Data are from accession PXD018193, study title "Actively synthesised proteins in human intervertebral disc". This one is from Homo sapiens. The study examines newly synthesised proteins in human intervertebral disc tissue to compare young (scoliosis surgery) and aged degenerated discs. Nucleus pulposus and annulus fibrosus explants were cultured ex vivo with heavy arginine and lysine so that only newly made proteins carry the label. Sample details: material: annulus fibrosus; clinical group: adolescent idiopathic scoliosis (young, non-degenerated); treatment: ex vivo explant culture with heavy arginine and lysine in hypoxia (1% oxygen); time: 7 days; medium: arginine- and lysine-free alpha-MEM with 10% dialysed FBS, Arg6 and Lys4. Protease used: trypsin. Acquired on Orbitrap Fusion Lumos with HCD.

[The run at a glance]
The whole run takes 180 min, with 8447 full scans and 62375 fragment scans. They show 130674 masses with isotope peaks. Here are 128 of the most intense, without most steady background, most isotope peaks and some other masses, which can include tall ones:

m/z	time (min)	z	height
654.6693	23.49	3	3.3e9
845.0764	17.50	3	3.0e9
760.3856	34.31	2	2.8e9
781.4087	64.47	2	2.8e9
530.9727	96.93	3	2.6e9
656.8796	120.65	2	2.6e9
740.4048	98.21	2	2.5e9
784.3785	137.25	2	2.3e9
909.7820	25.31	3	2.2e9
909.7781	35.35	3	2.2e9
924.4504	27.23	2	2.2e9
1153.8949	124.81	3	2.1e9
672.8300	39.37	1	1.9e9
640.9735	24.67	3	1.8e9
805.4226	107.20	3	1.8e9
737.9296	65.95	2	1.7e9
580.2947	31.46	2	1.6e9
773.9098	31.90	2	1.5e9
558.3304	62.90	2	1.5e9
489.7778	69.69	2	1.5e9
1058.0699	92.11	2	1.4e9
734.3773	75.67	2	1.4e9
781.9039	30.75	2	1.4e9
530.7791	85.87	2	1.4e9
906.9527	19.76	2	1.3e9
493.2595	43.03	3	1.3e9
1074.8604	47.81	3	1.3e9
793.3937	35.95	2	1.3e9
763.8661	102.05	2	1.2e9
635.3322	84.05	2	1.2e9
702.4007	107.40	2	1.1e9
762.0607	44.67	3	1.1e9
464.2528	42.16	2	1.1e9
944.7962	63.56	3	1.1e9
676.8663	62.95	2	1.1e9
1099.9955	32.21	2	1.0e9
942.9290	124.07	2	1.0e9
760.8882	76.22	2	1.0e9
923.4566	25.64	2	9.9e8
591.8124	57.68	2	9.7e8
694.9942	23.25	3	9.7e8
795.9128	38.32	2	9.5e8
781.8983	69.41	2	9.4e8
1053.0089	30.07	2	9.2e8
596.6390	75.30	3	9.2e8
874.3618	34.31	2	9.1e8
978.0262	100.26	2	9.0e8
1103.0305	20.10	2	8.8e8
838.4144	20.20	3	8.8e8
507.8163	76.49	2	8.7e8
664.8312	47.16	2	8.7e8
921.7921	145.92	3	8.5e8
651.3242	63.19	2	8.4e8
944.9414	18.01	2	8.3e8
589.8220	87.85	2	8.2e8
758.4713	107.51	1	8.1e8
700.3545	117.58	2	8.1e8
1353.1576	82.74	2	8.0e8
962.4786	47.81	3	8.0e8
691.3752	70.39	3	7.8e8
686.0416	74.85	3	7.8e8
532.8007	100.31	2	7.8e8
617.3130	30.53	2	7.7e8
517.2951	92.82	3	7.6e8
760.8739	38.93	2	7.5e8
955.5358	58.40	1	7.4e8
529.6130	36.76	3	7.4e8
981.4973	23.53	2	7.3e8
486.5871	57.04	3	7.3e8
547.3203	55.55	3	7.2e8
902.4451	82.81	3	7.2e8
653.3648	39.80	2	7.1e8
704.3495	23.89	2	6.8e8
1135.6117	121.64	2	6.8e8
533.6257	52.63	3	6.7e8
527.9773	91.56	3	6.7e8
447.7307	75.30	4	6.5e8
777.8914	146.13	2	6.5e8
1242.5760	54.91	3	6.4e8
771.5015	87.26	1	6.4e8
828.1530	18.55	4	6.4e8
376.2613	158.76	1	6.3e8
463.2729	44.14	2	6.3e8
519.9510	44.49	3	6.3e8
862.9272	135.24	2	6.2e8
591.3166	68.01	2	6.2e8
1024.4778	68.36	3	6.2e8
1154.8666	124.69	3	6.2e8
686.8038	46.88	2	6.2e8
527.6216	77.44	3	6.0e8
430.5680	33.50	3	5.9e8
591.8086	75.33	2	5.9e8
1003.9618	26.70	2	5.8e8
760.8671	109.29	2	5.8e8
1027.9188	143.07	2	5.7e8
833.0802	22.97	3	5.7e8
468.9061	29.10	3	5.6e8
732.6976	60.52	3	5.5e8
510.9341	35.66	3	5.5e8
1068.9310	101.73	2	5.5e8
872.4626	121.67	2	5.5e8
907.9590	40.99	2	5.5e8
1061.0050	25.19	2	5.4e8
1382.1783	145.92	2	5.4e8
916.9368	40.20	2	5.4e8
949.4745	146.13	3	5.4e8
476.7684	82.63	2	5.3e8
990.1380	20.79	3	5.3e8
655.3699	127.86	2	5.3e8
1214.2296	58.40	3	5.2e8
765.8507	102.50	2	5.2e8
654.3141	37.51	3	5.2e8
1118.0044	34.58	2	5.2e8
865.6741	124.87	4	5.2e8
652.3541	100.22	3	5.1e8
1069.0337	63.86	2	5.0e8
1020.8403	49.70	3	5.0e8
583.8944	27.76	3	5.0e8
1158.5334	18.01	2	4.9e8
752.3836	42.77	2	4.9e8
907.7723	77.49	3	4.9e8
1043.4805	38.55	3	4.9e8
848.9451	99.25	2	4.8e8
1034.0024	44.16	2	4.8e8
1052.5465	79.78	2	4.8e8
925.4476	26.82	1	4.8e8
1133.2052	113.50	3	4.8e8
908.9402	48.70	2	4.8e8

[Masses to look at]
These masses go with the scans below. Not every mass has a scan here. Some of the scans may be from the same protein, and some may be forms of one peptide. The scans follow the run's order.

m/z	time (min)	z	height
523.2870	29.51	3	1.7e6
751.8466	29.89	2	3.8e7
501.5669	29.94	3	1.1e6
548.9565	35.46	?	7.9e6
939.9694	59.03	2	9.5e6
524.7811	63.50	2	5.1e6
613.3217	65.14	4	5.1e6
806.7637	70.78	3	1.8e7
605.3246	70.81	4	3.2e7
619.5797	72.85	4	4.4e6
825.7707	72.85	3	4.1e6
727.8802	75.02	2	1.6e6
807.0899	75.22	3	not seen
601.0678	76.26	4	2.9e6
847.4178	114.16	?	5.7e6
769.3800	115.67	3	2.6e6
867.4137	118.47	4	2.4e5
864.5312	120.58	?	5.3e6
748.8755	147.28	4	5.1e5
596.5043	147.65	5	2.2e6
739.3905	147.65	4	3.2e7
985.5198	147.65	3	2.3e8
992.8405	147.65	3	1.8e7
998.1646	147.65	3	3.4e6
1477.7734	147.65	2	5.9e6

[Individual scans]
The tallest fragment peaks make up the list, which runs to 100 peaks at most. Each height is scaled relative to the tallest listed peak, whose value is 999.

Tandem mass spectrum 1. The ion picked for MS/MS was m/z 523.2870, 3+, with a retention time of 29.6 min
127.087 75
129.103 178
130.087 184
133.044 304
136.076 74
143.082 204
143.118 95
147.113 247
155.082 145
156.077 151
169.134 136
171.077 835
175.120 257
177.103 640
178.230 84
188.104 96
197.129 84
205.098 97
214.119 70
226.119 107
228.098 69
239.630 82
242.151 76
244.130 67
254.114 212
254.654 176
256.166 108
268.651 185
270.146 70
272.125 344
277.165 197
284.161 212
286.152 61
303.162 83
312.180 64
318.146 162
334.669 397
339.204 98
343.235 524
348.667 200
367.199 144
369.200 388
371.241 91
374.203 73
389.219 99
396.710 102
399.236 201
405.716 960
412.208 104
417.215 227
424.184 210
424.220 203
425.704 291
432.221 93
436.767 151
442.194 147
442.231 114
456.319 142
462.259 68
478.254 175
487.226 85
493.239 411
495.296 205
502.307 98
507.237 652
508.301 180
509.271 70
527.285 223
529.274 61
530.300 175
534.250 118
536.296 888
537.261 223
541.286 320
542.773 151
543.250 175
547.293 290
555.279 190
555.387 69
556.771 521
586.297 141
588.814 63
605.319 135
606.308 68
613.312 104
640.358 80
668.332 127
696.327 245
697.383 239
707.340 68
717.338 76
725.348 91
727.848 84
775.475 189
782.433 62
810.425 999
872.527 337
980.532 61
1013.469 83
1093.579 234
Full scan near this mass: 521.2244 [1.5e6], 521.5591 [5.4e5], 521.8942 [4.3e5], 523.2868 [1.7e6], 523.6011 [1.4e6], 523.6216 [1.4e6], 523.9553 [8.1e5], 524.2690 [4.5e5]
Proposed peptide: REIHC(+57.02)PGYVLPVK [99%]
Identified fragments:
ion	m/z
y1-18	129.10
y1-17	130.09
Imm-C(cam)	133.04
Imm-Y	136.08
y1	147.11
b4^2+	268.65
b2	286.15
int PGY	318.15
y3	343.24
b5^2+	348.67
a3	371.24
b3	399.24
int PGYV	417.22
b7^2+	425.70
y8^2+	436.77
y4	456.32
b8^2+	507.24
a4	508.30
int PGYVL	530.30
b4	536.30
y5	555.39
b9^2+	556.77
b10^2+	613.31
a5	668.33
b5	696.33
y7	775.48
y8	872.53
b8	1013.47

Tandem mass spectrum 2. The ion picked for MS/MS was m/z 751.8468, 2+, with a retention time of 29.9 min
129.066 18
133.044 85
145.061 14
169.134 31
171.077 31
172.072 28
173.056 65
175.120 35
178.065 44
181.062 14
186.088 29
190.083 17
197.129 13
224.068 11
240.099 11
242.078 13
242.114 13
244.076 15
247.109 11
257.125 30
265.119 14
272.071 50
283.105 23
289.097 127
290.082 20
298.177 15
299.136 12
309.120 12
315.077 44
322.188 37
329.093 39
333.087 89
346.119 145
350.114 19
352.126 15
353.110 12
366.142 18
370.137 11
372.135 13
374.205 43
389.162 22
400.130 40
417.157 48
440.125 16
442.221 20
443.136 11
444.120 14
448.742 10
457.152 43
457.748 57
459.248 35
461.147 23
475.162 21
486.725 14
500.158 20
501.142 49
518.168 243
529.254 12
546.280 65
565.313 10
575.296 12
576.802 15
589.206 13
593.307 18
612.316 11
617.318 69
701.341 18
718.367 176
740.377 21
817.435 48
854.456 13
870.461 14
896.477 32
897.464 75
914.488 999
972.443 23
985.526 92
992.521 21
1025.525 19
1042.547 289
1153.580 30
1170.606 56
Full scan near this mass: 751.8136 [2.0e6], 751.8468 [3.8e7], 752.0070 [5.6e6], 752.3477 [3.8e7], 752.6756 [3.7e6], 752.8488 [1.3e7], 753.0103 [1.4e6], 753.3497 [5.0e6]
Proposed peptide: (+43.01)-EC(+57.02)QGAPVTASHFR [90%]
Identified fragments:
ion	m/z
int GA	129.07
Imm-C(cam)	133.04
a1	145.06
int PV-28	169.13
b1	173.06
y1	175.12
int QG	186.09
int PV	197.13
int QGA	257.13
int C(+57.02)Q	289.10
int PVT	298.18
b2-18	315.08
y2	322.19
b2	333.09
int C(+57.02)QG	346.12
int C(+57.02)QGA	417.16
y3-17	442.22
b3-18	443.14
b3-17	444.12
y8-18^2+	448.74
y8^2+	457.75
y3	459.25
b3	461.15
b4-18	500.16
b4-17	501.14
b4	518.17
y4-17	529.25
y4	546.28
y11-18^2+	576.80
b5	589.21
int PVTASH	593.31
y5	617.32
y6-17	701.34
y6	718.37
y7	817.44
y8-18	896.48
y8-17	897.46
y8	914.49
y9	985.53
y10-17	1025.53
y10	1042.55
y11-17	1153.58
y11	1170.61

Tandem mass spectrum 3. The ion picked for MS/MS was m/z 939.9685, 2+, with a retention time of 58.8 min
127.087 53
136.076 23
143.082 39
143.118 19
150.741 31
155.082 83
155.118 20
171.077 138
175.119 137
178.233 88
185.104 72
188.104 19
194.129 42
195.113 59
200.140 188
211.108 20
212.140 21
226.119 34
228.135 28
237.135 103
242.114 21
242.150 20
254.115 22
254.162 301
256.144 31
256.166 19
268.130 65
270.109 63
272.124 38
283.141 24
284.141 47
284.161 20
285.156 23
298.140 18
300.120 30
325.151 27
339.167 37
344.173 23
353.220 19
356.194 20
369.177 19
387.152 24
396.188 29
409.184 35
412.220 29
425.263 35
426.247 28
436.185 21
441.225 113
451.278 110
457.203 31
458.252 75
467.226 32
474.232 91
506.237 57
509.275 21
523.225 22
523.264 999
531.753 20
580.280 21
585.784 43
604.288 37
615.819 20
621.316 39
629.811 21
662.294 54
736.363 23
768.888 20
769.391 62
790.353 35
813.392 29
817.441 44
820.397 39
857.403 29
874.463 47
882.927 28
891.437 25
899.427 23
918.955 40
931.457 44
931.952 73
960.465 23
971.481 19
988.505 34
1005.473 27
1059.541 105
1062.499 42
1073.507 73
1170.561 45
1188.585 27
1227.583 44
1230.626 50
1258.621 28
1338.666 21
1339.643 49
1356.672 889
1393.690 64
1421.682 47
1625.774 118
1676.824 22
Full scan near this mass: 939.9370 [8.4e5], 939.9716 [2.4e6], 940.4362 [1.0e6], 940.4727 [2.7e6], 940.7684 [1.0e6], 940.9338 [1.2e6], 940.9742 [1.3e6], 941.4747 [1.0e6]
Proposed peptide: PRPGDPAEANGPVYPWR [99%]
Identified fragments:
ion	m/z
int PG-28	127.09
Imm-Y	136.08
int PG	155.08
y1	175.12
b2-17	237.14
int AEA-18	254.12
b2	254.16
int PW-28	256.14
int PGD	270.11
int AEA	272.12
int PW	284.14
int PAE	298.14
y2-17	344.17
int PAEA	369.18
y3-17	441.23
y3	458.25
b5-17	506.24
b5	523.26
b11^2+	531.75
b12^2+	580.28
y10-18^2+	585.78
y4-17	604.29
y4	621.32
b13^2+	629.81
y15^2+	813.39
y6	817.44
b8	820.40
y7	874.46
y16-17^2+	882.93
b9	891.44
prec-17^2+	931.46
prec-17^2+ iso1	931.95
y8-17	971.48
y8	988.51
b10	1005.47
y9	1059.54
b11	1062.50
y10	1188.59
a13	1230.63
b13	1258.62
y12-18	1338.67
y12-17	1339.64
y12	1356.67
a14	1393.69
b14	1421.68
y15	1625.77

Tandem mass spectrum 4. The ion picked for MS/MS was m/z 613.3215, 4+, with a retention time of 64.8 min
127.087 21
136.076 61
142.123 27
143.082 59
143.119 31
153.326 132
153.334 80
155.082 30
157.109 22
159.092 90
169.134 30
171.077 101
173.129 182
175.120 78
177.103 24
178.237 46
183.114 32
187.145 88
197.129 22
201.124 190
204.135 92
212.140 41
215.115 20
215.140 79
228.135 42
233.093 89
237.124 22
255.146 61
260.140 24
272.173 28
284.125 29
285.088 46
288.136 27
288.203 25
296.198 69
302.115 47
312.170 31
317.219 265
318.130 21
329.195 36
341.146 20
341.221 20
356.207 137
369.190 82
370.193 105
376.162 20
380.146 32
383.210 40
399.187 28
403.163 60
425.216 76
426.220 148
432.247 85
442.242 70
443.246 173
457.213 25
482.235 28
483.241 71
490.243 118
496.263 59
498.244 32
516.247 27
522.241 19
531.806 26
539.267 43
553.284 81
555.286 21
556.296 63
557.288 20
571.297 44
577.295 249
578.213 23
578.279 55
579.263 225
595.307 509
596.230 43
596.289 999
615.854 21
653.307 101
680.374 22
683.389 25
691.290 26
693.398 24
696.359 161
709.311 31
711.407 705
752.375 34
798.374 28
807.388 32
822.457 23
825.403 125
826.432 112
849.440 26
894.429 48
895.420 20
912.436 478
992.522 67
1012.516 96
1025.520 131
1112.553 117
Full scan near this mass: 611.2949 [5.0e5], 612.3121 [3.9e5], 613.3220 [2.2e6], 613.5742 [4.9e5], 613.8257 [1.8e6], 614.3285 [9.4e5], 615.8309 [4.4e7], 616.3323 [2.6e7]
Proposed peptide: INLAKPRPGDPAEANGPVYPW(+31.99)R [40%]
Identified fragments:
ion	m/z
Imm-Y	136.08
y1-18	157.11
Imm-W	159.09
y1	175.12
b2	228.14
b3	341.22
y2-17	376.16
y6^2+	425.22
y3	490.24
b10^2+	531.81
b12^2+	615.85
y4	653.31
b13^2+	680.37
y5	752.38

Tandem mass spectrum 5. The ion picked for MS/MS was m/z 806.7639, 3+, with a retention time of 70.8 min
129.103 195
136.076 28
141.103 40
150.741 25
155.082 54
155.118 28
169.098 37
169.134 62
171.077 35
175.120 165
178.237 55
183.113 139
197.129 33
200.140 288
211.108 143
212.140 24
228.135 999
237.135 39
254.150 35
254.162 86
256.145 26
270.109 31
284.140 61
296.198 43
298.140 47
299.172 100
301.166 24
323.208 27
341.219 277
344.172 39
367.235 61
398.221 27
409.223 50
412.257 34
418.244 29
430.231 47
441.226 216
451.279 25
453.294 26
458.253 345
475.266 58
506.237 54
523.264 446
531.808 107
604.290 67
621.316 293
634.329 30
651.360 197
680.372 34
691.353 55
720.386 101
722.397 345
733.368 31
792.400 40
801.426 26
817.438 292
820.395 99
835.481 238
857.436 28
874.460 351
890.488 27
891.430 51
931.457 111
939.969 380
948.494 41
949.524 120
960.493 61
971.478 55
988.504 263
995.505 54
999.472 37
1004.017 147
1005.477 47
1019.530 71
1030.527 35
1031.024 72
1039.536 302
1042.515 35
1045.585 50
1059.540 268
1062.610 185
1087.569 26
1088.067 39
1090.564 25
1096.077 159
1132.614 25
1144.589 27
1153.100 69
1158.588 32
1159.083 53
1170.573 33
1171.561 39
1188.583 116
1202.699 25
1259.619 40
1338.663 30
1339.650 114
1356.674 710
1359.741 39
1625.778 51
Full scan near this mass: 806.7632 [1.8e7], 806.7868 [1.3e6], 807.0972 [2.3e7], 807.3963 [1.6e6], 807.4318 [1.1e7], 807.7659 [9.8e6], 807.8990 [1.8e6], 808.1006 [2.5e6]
Against scan 3, this peptide measures about 539.35 Da heavier. Recurring here: that scan's y4, y6, y7, y8, y9, y10, y12 and y15. Shifted by that mass, divided by the ion's charge: scan 3's b5 to 1062.61 (b10 here), b8 to 1359.74 (b13 here), b11^2+ to 801.43 (b16^2+ here).
Proposed peptide: INLAKPRPGDPAEANGPVYPWR [99%]
Identified fragments:
ion	m/z
Imm-Y	136.08
int PA-28	141.10
int PG	155.08
int PA	169.10
int PV-28	169.13
y1	175.12
int PV	197.13
a2	200.14
b2-17	211.11
b2	228.14
int GPV	254.15
int PR	254.16
int PW-28	256.15
int PGD	270.11
int PW	284.14
int PAE	298.14
int NLA	299.17
b3-18	323.21
b3	341.22
y2-17	344.17
y6^2+	409.22
b4	412.26
y3-17	441.23
int AKPR	453.29
y3	458.25
int PRPGD	523.26
b10^2+	531.81
y4-17	604.29
y4	621.32
b13^2+	680.37
y5	720.39
b16^2+	801.43
y6	817.44
y7-17	857.44
y7	874.46
b18-18^2+	890.49
y17-17^2+	931.46
y17^2+	939.97
y8-17	971.48
y8	988.50
y18-17^2+	995.51
y18^2+	1004.02
y19-18^2+	1030.53
y19-17^2+	1031.02
y19^2+	1039.54
y9-17	1042.52
b10-17	1045.59
y9	1059.54
b10	1062.61
y20-17^2+	1087.57
y20-17^2+ iso1	1088.07
y20^2+	1096.08
y21-17^2+	1144.59
y21^2+	1153.10
y10-18	1170.57
y10-17	1171.56
y10	1188.58
y11	1259.62
y12-18	1338.66
y12-17	1339.65
y12	1356.67
b13	1359.74
y15	1625.78

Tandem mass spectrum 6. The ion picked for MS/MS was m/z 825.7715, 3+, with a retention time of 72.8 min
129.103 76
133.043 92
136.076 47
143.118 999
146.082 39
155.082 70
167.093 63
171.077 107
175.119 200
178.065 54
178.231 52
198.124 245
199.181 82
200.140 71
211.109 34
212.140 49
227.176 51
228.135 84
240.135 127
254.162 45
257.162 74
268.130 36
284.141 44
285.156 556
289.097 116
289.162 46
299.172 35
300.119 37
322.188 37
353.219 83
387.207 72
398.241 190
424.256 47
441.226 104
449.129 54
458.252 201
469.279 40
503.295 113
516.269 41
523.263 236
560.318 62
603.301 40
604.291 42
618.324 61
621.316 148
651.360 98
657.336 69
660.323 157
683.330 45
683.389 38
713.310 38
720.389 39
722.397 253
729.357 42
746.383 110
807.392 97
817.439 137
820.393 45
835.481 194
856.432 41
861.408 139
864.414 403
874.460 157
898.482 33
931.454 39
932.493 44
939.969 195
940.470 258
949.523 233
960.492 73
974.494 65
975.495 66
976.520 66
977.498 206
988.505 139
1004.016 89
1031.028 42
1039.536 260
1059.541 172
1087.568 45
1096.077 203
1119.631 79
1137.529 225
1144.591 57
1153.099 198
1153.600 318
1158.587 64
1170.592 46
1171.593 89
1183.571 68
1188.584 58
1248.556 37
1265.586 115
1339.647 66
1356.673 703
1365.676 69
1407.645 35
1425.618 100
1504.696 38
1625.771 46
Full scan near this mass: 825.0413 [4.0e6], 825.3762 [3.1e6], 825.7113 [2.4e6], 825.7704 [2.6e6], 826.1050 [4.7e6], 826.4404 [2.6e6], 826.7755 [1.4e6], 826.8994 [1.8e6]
Compared with scan 5, this peptide measures about 57.02 Da heavier. Shared peaks include scan 5's y10, y12, y15, y17^2+, y18^2+, y19^2+, y20^2+ and y21^2+. Shifted by that mass, divided by the ion's charge: that scan's b2 to 285.16, b3 to 398.24, b4 to 469.28, b10 to 1119.63, b10^2+ to 560.32.
Proposed peptide: (+57.02)-INLAKPRPGDPAEANGPVYPWR [85%]
Identified fragments:
ion	m/z
Imm-Y	136.08
a1	143.12
int PG	155.08
y1	175.12
int AK	200.14
int NL	228.14
int PR	254.16
a2	257.16
b2-17	268.13
int PW	284.14
b2	285.16
int NLA	299.17
b3	398.24
y3-17	441.23
y3	458.25
b4	469.28
int PRPGD	523.26
b10^2+	560.32
y4-18	603.30
y4-17	604.29
y4	621.32
y5	720.39
y6	817.44
y7	874.46
y17-17^2+	931.45
y17^2+	939.97
y17^2+ iso1	940.47
y8	988.51
y18^2+	1004.02
y19-17^2+	1031.03
y19^2+	1039.54
y9	1059.54
y20-17^2+	1087.57
y20^2+	1096.08
b10	1119.63
y21-17^2+	1144.59
y21^2+	1153.10
y21^2+ iso1	1153.60
y10	1188.58
y12-17	1339.65
y12	1356.67
y15	1625.77

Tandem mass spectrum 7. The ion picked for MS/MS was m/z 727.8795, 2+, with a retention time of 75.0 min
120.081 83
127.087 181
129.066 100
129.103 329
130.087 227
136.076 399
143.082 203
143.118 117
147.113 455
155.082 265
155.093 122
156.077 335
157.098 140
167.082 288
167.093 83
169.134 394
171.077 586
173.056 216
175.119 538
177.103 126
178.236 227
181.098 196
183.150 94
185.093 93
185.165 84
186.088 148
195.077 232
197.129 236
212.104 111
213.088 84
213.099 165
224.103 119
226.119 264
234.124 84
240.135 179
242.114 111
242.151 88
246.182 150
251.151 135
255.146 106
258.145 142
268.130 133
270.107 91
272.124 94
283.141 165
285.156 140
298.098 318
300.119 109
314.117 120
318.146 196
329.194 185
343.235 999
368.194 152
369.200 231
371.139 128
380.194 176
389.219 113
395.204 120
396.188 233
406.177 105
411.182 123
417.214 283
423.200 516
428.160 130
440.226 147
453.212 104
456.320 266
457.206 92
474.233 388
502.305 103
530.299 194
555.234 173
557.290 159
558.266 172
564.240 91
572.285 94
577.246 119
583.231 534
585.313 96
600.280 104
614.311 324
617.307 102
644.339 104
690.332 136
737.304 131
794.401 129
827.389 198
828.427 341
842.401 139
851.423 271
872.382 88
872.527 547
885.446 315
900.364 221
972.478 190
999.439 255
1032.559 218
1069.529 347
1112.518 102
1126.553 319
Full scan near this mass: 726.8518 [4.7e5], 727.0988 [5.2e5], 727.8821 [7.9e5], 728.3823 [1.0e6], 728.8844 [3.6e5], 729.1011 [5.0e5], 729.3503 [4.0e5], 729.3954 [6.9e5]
Against scan 1, the neutral mass is about 113.09 Da lighter. The peaks in common include scan 1's y1, y3, y4 and y8. Shifted by that mass: that scan's b2 to 173.06 (b1 here), b4 to 423.20 (b3 here), b5 to 583.23 (b4 here), b8 to 900.36 (b7 here).
Proposed peptide: (+43.01)-EIHC(+57.02)PGYVLPVK [90%]
Identified fragments:
ion	m/z
y1-18	129.10
y1-17	130.09
Imm-Y	136.08
y1	147.11
b1	173.06
y2	246.18
a2	258.15
b2-18	268.13
int PGY	318.15
y3	343.24
a3	395.20
int IHC(+57.02)	411.18
int PGYV	417.21
b3	423.20
y4	456.32
int PGYVL	530.30
a4	555.23
b4	583.23
y10^2+	585.31
b6	737.30
y8	872.53
b7	900.36
b8	999.44
y9	1032.56
b9	1112.52

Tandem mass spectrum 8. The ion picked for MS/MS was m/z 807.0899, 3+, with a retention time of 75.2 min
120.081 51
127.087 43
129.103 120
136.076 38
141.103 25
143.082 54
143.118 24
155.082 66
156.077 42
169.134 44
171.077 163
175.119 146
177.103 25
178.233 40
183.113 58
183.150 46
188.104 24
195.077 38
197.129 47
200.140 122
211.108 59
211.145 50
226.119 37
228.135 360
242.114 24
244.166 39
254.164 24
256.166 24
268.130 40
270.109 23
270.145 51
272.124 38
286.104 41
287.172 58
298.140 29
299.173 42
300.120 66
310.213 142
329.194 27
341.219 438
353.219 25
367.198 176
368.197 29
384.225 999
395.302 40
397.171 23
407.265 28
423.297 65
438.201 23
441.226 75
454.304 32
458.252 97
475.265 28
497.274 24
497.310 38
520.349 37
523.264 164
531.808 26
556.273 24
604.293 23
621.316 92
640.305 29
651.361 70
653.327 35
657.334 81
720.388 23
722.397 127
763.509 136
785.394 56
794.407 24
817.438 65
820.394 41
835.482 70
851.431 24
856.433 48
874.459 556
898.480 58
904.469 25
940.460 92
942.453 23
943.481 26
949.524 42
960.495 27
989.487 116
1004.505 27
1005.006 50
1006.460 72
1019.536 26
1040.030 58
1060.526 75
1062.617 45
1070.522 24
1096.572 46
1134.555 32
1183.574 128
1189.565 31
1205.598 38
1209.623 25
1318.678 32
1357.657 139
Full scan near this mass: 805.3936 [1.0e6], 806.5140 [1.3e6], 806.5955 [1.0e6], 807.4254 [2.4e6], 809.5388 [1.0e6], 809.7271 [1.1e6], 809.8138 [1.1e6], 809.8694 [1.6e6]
Compared with scan 5, the neutral mass is about 0.98 Da heavier. Shared peaks include scan 5's b10, b10^2+, y1, y3, y4, y5, y6 and y7. Moved by the same mass, divided by the ion's charge: that scan's y8 to 989.49, y9 to 1060.53, y10 to 1189.57, y12 to 1357.66, y17^2+ to 940.46.
Proposed peptide: INLAKPRPGDPAEAN(+0.98)GPVYPWR [99%]
Identified fragments:
ion	m/z
Imm-Y	136.08
y1	175.12
a2	200.14
b2-17	211.11
b2	228.14
int PGD	270.11
int AEA	272.12
int PAE	298.14
int NLA	299.17
b3	341.22
int PGDPA	438.20
y3-17	441.23
y3	458.25
int PRPGD	523.26
b10^2+	531.81
y4-17	604.29
y4	621.32
y5	720.39
y6	817.44
y7	874.46
y17^2+	940.46
y8	989.49
y18^2+	1004.51
y18^2+ iso1	1005.01
y19^2+	1040.03
y9	1060.53
b10	1062.62
y20^2+	1096.57
y10	1189.57
y12	1357.66

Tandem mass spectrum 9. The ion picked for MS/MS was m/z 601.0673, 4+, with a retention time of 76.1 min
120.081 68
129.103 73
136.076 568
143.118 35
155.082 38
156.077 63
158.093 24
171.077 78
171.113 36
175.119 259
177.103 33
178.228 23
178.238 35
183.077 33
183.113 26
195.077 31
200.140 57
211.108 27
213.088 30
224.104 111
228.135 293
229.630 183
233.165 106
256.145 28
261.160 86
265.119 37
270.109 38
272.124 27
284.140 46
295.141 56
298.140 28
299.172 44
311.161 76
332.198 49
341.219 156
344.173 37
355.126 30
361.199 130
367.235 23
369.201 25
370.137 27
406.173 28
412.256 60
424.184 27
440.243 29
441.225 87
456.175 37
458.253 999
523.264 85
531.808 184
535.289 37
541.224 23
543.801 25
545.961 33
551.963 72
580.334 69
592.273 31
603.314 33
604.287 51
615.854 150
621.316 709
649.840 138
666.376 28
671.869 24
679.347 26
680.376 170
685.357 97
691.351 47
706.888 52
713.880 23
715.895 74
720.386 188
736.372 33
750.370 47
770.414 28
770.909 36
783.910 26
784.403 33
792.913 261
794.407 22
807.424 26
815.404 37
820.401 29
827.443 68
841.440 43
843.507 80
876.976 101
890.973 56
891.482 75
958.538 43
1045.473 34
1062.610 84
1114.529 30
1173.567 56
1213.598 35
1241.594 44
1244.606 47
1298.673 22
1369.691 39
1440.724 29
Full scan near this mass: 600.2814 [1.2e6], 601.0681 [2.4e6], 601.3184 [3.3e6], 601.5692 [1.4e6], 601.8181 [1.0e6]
Relative to scan 5, this peptide measures about 17.03 Da lighter. The peaks in common include that scan's b4, b10, b10^2+, b13^2+, y1, y3, y4 and y5. Shifted by that mass, divided by the ion's charge: that scan's b16^2+ to 792.91.
Proposed peptide: INLAKPRPGDPAEAN(-17.03)GPVYPWR [75%]
Identified fragments:
ion	m/z
Imm-Y	136.08
int PG	155.08
y1-17	158.09
y1	175.12
a2	200.14
b2-17	211.11
int DP	213.09
b2	228.14
y3^2+	229.63
int PW-28	256.15
int PGD	270.11
int AEA	272.12
int PW	284.14
int PAE	298.14
int NLA	299.17
y4^2+	311.16
b3	341.22
y2-17	344.17
int EAN(-17.03)G	355.13
y2	361.20
b4	412.26
y3-18	440.24
y3-17	441.23
y3	458.25
int PRPGD	523.26
b10^2+	531.81
b11^2+	580.33
y4-17	604.29
b12^2+	615.85
y4	621.32
b13^2+	680.38
b14-18^2+	706.89
b14^2+	715.90
y5	720.39
b16-18^2+	783.91
b16-17^2+	784.40
b16^2+	792.91
b17^2+	841.44
b18^2+	890.97
b18^2+ iso1	891.48
b10	1062.61

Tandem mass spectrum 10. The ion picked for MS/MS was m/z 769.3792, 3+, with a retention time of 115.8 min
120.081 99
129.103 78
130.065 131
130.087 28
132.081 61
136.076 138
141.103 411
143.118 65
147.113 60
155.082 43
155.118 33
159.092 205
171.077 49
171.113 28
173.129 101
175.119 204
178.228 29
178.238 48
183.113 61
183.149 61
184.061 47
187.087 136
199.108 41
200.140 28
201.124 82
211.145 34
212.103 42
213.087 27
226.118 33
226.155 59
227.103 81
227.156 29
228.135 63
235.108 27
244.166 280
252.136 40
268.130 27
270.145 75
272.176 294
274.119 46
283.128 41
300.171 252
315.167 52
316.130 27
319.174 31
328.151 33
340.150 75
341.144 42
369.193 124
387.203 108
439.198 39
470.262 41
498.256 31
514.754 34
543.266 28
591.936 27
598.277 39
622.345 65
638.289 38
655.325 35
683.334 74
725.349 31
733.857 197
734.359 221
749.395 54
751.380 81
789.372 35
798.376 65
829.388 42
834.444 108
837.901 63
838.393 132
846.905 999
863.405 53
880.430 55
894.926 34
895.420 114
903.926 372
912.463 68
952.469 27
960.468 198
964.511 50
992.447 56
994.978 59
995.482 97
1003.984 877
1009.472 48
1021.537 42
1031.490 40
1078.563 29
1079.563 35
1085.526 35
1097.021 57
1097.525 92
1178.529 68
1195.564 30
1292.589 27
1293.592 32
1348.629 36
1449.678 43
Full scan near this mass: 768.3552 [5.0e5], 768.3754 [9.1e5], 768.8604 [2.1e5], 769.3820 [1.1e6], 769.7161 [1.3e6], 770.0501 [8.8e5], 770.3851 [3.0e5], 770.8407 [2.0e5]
Proposed peptide: LWSLNPETGLWEEESGFRR [99%]
Identified fragments:
ion	m/z
Imm-F	120.08
int GL-28	143.12
Imm-W	159.09
int GL	171.11
int SL-28	173.13
y1	175.12
int SL-18	183.11
int PE-28	199.11
int LN-28	200.14
int SL	201.12
int NP	212.10
int PE	227.10
int LN	228.14
a2	272.18
int WS	274.12
b2	300.17
int SLN	315.17
int WE	316.13
int PET	328.15
int NPE	341.14
b3-18	369.19
b3	387.20
int PETGL	498.26
y9^2+	598.28
y5	622.35
y11^2+	683.33
y12-17^2+	725.35
y12^2+	733.86
y6-17	734.36
y6	751.38
y13-18^2+	789.37
y13^2+	798.38
y14-18^2+	837.90
y14-17^2+	838.39
y14^2+	846.91
y7-17	863.41
y7	880.43
y15-18^2+	894.93
y15-17^2+	895.42
y15^2+	903.93
y16^2+	960.47
y8-17	992.45
y17-18^2+	994.98
y17-18^2+ iso1	995.48
y17^2+	1003.98
y8	1009.47
y18^2+	1097.02
y18^2+ iso1	1097.53
y9-17	1178.53
y11-17	1348.63
y12-17	1449.68

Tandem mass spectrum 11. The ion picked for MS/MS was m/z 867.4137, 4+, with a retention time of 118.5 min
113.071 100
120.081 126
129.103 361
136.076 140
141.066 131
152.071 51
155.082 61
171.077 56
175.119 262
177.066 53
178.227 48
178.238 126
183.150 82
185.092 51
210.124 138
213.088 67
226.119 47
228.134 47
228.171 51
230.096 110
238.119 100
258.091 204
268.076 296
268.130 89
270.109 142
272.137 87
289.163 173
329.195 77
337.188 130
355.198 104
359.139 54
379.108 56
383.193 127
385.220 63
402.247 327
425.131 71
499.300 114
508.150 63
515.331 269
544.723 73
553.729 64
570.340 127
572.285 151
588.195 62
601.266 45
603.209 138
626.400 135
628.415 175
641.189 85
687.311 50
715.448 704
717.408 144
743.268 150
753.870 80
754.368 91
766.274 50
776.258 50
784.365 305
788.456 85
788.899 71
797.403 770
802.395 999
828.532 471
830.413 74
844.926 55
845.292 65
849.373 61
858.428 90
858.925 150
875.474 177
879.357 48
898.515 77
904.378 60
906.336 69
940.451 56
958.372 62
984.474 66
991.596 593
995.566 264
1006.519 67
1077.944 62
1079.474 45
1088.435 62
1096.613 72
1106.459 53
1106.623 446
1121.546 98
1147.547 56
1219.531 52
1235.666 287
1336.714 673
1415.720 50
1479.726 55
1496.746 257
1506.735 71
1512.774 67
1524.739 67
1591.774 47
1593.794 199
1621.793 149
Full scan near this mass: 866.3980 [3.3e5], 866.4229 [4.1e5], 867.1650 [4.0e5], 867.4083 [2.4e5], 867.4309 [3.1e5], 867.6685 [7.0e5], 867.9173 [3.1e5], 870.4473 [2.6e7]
Proposed peptide: C(+57.02)PGC(+57.02)SLDTC(+57.02)EC(+57.02)PDHILLGSVVTPSGQPLLGAR [90%]
Identified fragments:
ion	m/z
y1	175.12
a2	230.10
b2	258.09
y6	626.40
b14^2+	845.29
y9	898.52
b16^2+	958.37
y10	995.57
b19-18^2+	1077.94
y11	1096.61
y28^2+	1496.75

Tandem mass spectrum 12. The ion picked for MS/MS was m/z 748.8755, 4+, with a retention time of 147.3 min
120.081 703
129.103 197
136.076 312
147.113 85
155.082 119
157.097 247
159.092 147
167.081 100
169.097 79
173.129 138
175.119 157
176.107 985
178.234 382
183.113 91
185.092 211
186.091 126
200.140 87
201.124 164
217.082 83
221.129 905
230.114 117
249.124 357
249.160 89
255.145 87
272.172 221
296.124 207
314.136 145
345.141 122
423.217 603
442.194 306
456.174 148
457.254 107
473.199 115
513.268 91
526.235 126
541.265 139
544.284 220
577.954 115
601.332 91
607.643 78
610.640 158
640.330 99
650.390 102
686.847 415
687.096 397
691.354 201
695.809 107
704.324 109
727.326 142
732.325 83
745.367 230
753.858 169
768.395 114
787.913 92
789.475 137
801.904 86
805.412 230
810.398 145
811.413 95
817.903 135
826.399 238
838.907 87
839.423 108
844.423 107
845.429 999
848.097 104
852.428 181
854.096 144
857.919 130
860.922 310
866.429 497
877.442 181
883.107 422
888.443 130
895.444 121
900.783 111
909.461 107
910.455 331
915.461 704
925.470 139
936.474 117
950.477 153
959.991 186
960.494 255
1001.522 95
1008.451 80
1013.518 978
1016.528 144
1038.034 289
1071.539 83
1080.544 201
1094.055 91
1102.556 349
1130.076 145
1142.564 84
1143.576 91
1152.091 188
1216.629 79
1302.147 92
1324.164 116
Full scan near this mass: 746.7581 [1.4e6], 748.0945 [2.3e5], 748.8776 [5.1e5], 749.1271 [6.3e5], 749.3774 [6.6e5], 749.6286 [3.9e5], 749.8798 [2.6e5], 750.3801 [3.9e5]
Proposed peptide: FTPSEQVEGVVVTLVNLEPAPGFSANPR + a calcium ion in place of two protons (+37.947 Da) (site open) [90%]
Identified fragments:
ion	m/z
Imm-F	120.08
y1	175.12
a2	221.13
b2	249.12
y2-17	255.15
y2	272.17
int PSE-18	296.12
int PSE	314.14
int SEQ	345.14
y8^2+	423.22
int PSEQ	442.19
y4	457.25
int PSEQV	541.27
y5	544.28
y26^4+	686.85
y26^4+ iso1	687.10
y6	691.35
y13-17^2+	695.81
y13^2+	704.32
y14^2+	753.86
y15^2+	810.40
y8	845.43
y16^2+	860.92
y17^2+	910.46
y18^2+	959.99
y18^2+ iso1	960.49
y10	1013.52
y20^2+	1038.03
y21^2+	1102.56
y22-17^2+	1143.58
y22^2+	1152.09
y25^2+	1324.16

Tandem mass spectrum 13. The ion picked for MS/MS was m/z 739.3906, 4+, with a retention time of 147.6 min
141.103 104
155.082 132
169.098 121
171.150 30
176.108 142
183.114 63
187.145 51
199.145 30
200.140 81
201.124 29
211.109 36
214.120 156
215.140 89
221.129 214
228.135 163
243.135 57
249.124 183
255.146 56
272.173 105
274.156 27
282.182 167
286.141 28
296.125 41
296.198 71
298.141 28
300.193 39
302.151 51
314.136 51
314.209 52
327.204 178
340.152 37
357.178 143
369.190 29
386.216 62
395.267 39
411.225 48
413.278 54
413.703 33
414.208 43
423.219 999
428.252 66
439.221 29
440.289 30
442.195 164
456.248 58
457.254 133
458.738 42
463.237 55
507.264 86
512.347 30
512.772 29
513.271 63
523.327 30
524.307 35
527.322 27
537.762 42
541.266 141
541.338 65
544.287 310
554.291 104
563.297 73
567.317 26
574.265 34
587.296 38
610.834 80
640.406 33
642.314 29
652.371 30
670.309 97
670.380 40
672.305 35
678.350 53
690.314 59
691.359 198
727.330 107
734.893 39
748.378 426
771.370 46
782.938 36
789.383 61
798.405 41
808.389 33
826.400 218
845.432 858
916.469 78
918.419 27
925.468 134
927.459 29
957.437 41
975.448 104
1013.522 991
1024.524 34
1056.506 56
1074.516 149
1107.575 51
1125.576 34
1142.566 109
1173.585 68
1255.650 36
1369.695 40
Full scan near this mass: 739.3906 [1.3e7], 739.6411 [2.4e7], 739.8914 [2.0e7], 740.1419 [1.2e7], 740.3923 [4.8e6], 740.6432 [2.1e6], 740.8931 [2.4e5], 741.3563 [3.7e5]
Relative to scan 12, this peptide measures about 37.94 Da lighter. The peaks in common include that scan's b2, y2, y4, y5, y6, y8, y8^2+ and y10.
Proposed peptide: FTPSEQVEGVVVTLVNLEPAPGFSANPR [99%]
Identified fragments:
ion	m/z
int PA-28	141.10
int PG	155.08
int PA	169.10
int VV-28	171.15
int VT-18	183.11
int TL-28	187.15
int VV	199.15
int QV-28	200.14
int VT	201.12
int VN	214.12
int TL	215.14
a2	221.13
int QV	228.14
int LE	243.14
b2	249.12
y2-17	255.15
y2	272.17
int VVT-18	282.18
int TPS	286.14
int PSE-18	296.13
int VTL-18	296.20
int EPA	298.14
int VVT	300.19
int PGF	302.15
int PSE	314.14
int VTL	314.21
int LVN	327.20
int EQV	357.18
y3-17	369.19
y3	386.22
int LEPA	411.23
int VVTL	413.28
y8^2+	423.22
int TLVN	428.25
int LVNL	440.29
int PSEQ	442.20
int VNLE	456.25
y4	457.25
y9^2+	458.74
y10^2+	507.26
int PSEQV	541.27
y5	544.29
int PGFSAN	574.27
int PSEQVE	670.31
b6-18	672.31
b6	690.31
y6	691.36
y7	748.38
b7-18	771.37
b7	789.38
y8	845.43
y9	916.47
b8	918.42
b9-18	957.44
b9	975.45
y10	1013.52
b10-18	1056.51
b10	1074.52
y11	1142.57
b11	1173.59
y12	1255.65
y13	1369.70

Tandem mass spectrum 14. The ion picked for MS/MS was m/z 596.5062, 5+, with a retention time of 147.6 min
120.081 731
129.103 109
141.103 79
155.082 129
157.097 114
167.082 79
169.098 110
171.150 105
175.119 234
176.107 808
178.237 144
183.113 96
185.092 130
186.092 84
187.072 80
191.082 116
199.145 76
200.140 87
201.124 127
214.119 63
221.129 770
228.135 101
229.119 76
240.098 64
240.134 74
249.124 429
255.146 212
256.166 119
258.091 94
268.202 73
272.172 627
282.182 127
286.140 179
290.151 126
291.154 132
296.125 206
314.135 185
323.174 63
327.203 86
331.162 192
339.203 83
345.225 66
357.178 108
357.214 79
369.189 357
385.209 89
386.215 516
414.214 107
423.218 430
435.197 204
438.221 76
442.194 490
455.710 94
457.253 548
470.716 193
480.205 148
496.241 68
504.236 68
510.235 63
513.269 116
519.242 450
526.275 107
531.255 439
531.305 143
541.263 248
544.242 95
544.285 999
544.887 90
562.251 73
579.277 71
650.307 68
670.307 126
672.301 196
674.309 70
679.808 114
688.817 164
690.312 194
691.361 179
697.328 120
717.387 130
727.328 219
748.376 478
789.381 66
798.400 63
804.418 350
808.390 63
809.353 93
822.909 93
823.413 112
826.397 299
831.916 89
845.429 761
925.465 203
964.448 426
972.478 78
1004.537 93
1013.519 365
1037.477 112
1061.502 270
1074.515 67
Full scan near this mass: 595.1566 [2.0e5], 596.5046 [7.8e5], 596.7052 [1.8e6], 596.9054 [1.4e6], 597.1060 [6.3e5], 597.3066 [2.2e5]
Proposed peptide: no confident match

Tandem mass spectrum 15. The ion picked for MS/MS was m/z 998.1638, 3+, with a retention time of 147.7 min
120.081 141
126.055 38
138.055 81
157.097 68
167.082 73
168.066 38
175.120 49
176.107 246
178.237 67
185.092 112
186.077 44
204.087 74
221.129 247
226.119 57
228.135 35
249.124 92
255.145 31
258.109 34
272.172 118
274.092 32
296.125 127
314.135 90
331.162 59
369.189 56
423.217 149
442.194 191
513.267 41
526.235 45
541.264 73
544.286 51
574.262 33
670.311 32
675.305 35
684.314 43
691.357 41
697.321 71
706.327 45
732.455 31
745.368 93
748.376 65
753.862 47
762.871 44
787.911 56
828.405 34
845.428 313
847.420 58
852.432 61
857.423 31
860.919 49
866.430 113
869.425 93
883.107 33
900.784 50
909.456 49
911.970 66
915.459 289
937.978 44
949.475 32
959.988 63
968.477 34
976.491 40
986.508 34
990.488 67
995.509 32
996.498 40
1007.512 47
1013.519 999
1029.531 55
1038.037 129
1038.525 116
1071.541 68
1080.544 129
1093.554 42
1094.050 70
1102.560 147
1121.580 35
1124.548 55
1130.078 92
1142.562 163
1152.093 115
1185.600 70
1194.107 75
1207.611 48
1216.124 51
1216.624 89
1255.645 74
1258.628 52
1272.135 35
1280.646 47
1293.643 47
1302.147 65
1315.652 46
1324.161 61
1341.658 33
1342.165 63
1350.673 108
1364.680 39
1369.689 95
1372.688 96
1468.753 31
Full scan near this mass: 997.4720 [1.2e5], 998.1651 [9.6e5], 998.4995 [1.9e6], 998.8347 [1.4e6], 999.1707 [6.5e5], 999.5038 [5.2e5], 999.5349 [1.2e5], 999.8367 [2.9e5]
Proposed peptide: no peptide assigned

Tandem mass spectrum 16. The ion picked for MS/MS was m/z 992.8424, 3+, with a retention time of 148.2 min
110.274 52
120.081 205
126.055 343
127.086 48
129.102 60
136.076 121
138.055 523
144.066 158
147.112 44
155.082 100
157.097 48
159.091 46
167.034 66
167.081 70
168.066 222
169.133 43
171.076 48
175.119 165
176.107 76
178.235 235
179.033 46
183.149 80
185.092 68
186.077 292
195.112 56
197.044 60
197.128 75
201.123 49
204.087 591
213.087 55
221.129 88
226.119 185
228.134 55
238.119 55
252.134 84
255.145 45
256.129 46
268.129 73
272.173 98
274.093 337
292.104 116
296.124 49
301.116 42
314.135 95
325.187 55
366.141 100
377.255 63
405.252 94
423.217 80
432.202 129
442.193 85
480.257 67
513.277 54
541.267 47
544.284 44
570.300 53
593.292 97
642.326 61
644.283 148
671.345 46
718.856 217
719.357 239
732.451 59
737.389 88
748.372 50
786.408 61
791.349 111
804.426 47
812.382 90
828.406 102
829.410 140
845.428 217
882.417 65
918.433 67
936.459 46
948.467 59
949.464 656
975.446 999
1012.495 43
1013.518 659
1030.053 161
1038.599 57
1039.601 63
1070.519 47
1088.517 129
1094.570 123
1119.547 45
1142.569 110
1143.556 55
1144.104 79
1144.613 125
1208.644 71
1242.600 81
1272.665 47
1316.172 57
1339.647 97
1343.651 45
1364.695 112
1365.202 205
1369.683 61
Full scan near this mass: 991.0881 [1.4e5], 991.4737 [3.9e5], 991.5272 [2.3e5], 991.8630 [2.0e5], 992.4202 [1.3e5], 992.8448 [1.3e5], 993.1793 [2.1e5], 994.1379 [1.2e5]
Proposed peptide: unknown

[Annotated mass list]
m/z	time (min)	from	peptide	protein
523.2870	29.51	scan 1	REIHC(+57.02)PGYVLPVK	CILP2
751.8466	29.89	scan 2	(+43.01)-EC(+57.02)QGAPVTASHFR	CILP2
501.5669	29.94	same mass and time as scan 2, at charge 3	(+43.01)-EC(+57.02)QGAPVTASHFR	CILP2
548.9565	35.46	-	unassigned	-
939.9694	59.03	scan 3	PRPGDPAEANGPVYPWR	CILP2
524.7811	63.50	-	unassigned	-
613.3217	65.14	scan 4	INLAKPRPGDPAEANGPVYPW(+31.99)R (only a guess)	CILP2, if the peptide is right
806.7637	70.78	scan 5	INLAKPRPGDPAEANGPVYPWR	CILP2
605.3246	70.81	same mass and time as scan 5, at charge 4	INLAKPRPGDPAEANGPVYPWR	CILP2
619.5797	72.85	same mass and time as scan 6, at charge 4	(+57.02)-INLAKPRPGDPAEANGPVYPWR	CILP2
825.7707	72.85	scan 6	(+57.02)-INLAKPRPGDPAEANGPVYPWR	CILP2
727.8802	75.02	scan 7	(+43.01)-EIHC(+57.02)PGYVLPVK	CILP2
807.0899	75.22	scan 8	INLAKPRPGDPAEAN(+0.98)GPVYPWR	CILP2
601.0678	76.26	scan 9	INLAKPRPGDPAEAN(-17.03)GPVYPWR (uncertain)	CILP2, if the peptide is right
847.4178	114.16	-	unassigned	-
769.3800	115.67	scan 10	LWSLNPETGLWEEESGFRR	CILP2
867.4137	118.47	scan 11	C(+57.02)PGC(+57.02)SLDTC(+57.02)EC(+57.02)PDHILLGSVVTPSGQPLLGAR	CILP2
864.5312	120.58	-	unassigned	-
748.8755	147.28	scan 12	FTPSEQVEGVVVTLVNLEPAPGFSANPR, carrying a calcium ion in place of two protons (+37.947 Da) at an undetermined site	CILP2
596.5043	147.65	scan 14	unassigned	-
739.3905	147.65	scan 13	FTPSEQVEGVVVTLVNLEPAPGFSANPR	CILP2
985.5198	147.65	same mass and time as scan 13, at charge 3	FTPSEQVEGVVVTLVNLEPAPGFSANPR	CILP2
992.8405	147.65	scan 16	unassigned	-
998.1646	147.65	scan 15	unassigned	-
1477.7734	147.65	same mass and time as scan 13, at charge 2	FTPSEQVEGVVVTLVNLEPAPGFSANPR	CILP2

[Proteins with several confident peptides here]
- Scans 1, 2, 3, 5, 6, 7, 8, 10, 11, 12 and 13: 8 peptides of Cartilage intermediate layer protein 2 (CILP2, Q8IUL8). These scans cover residues 196-227, 446-458, 681-699, 749-776, 861-882 and 886-898 of its 1156 residues. Scans 4 and 9 may belong here too.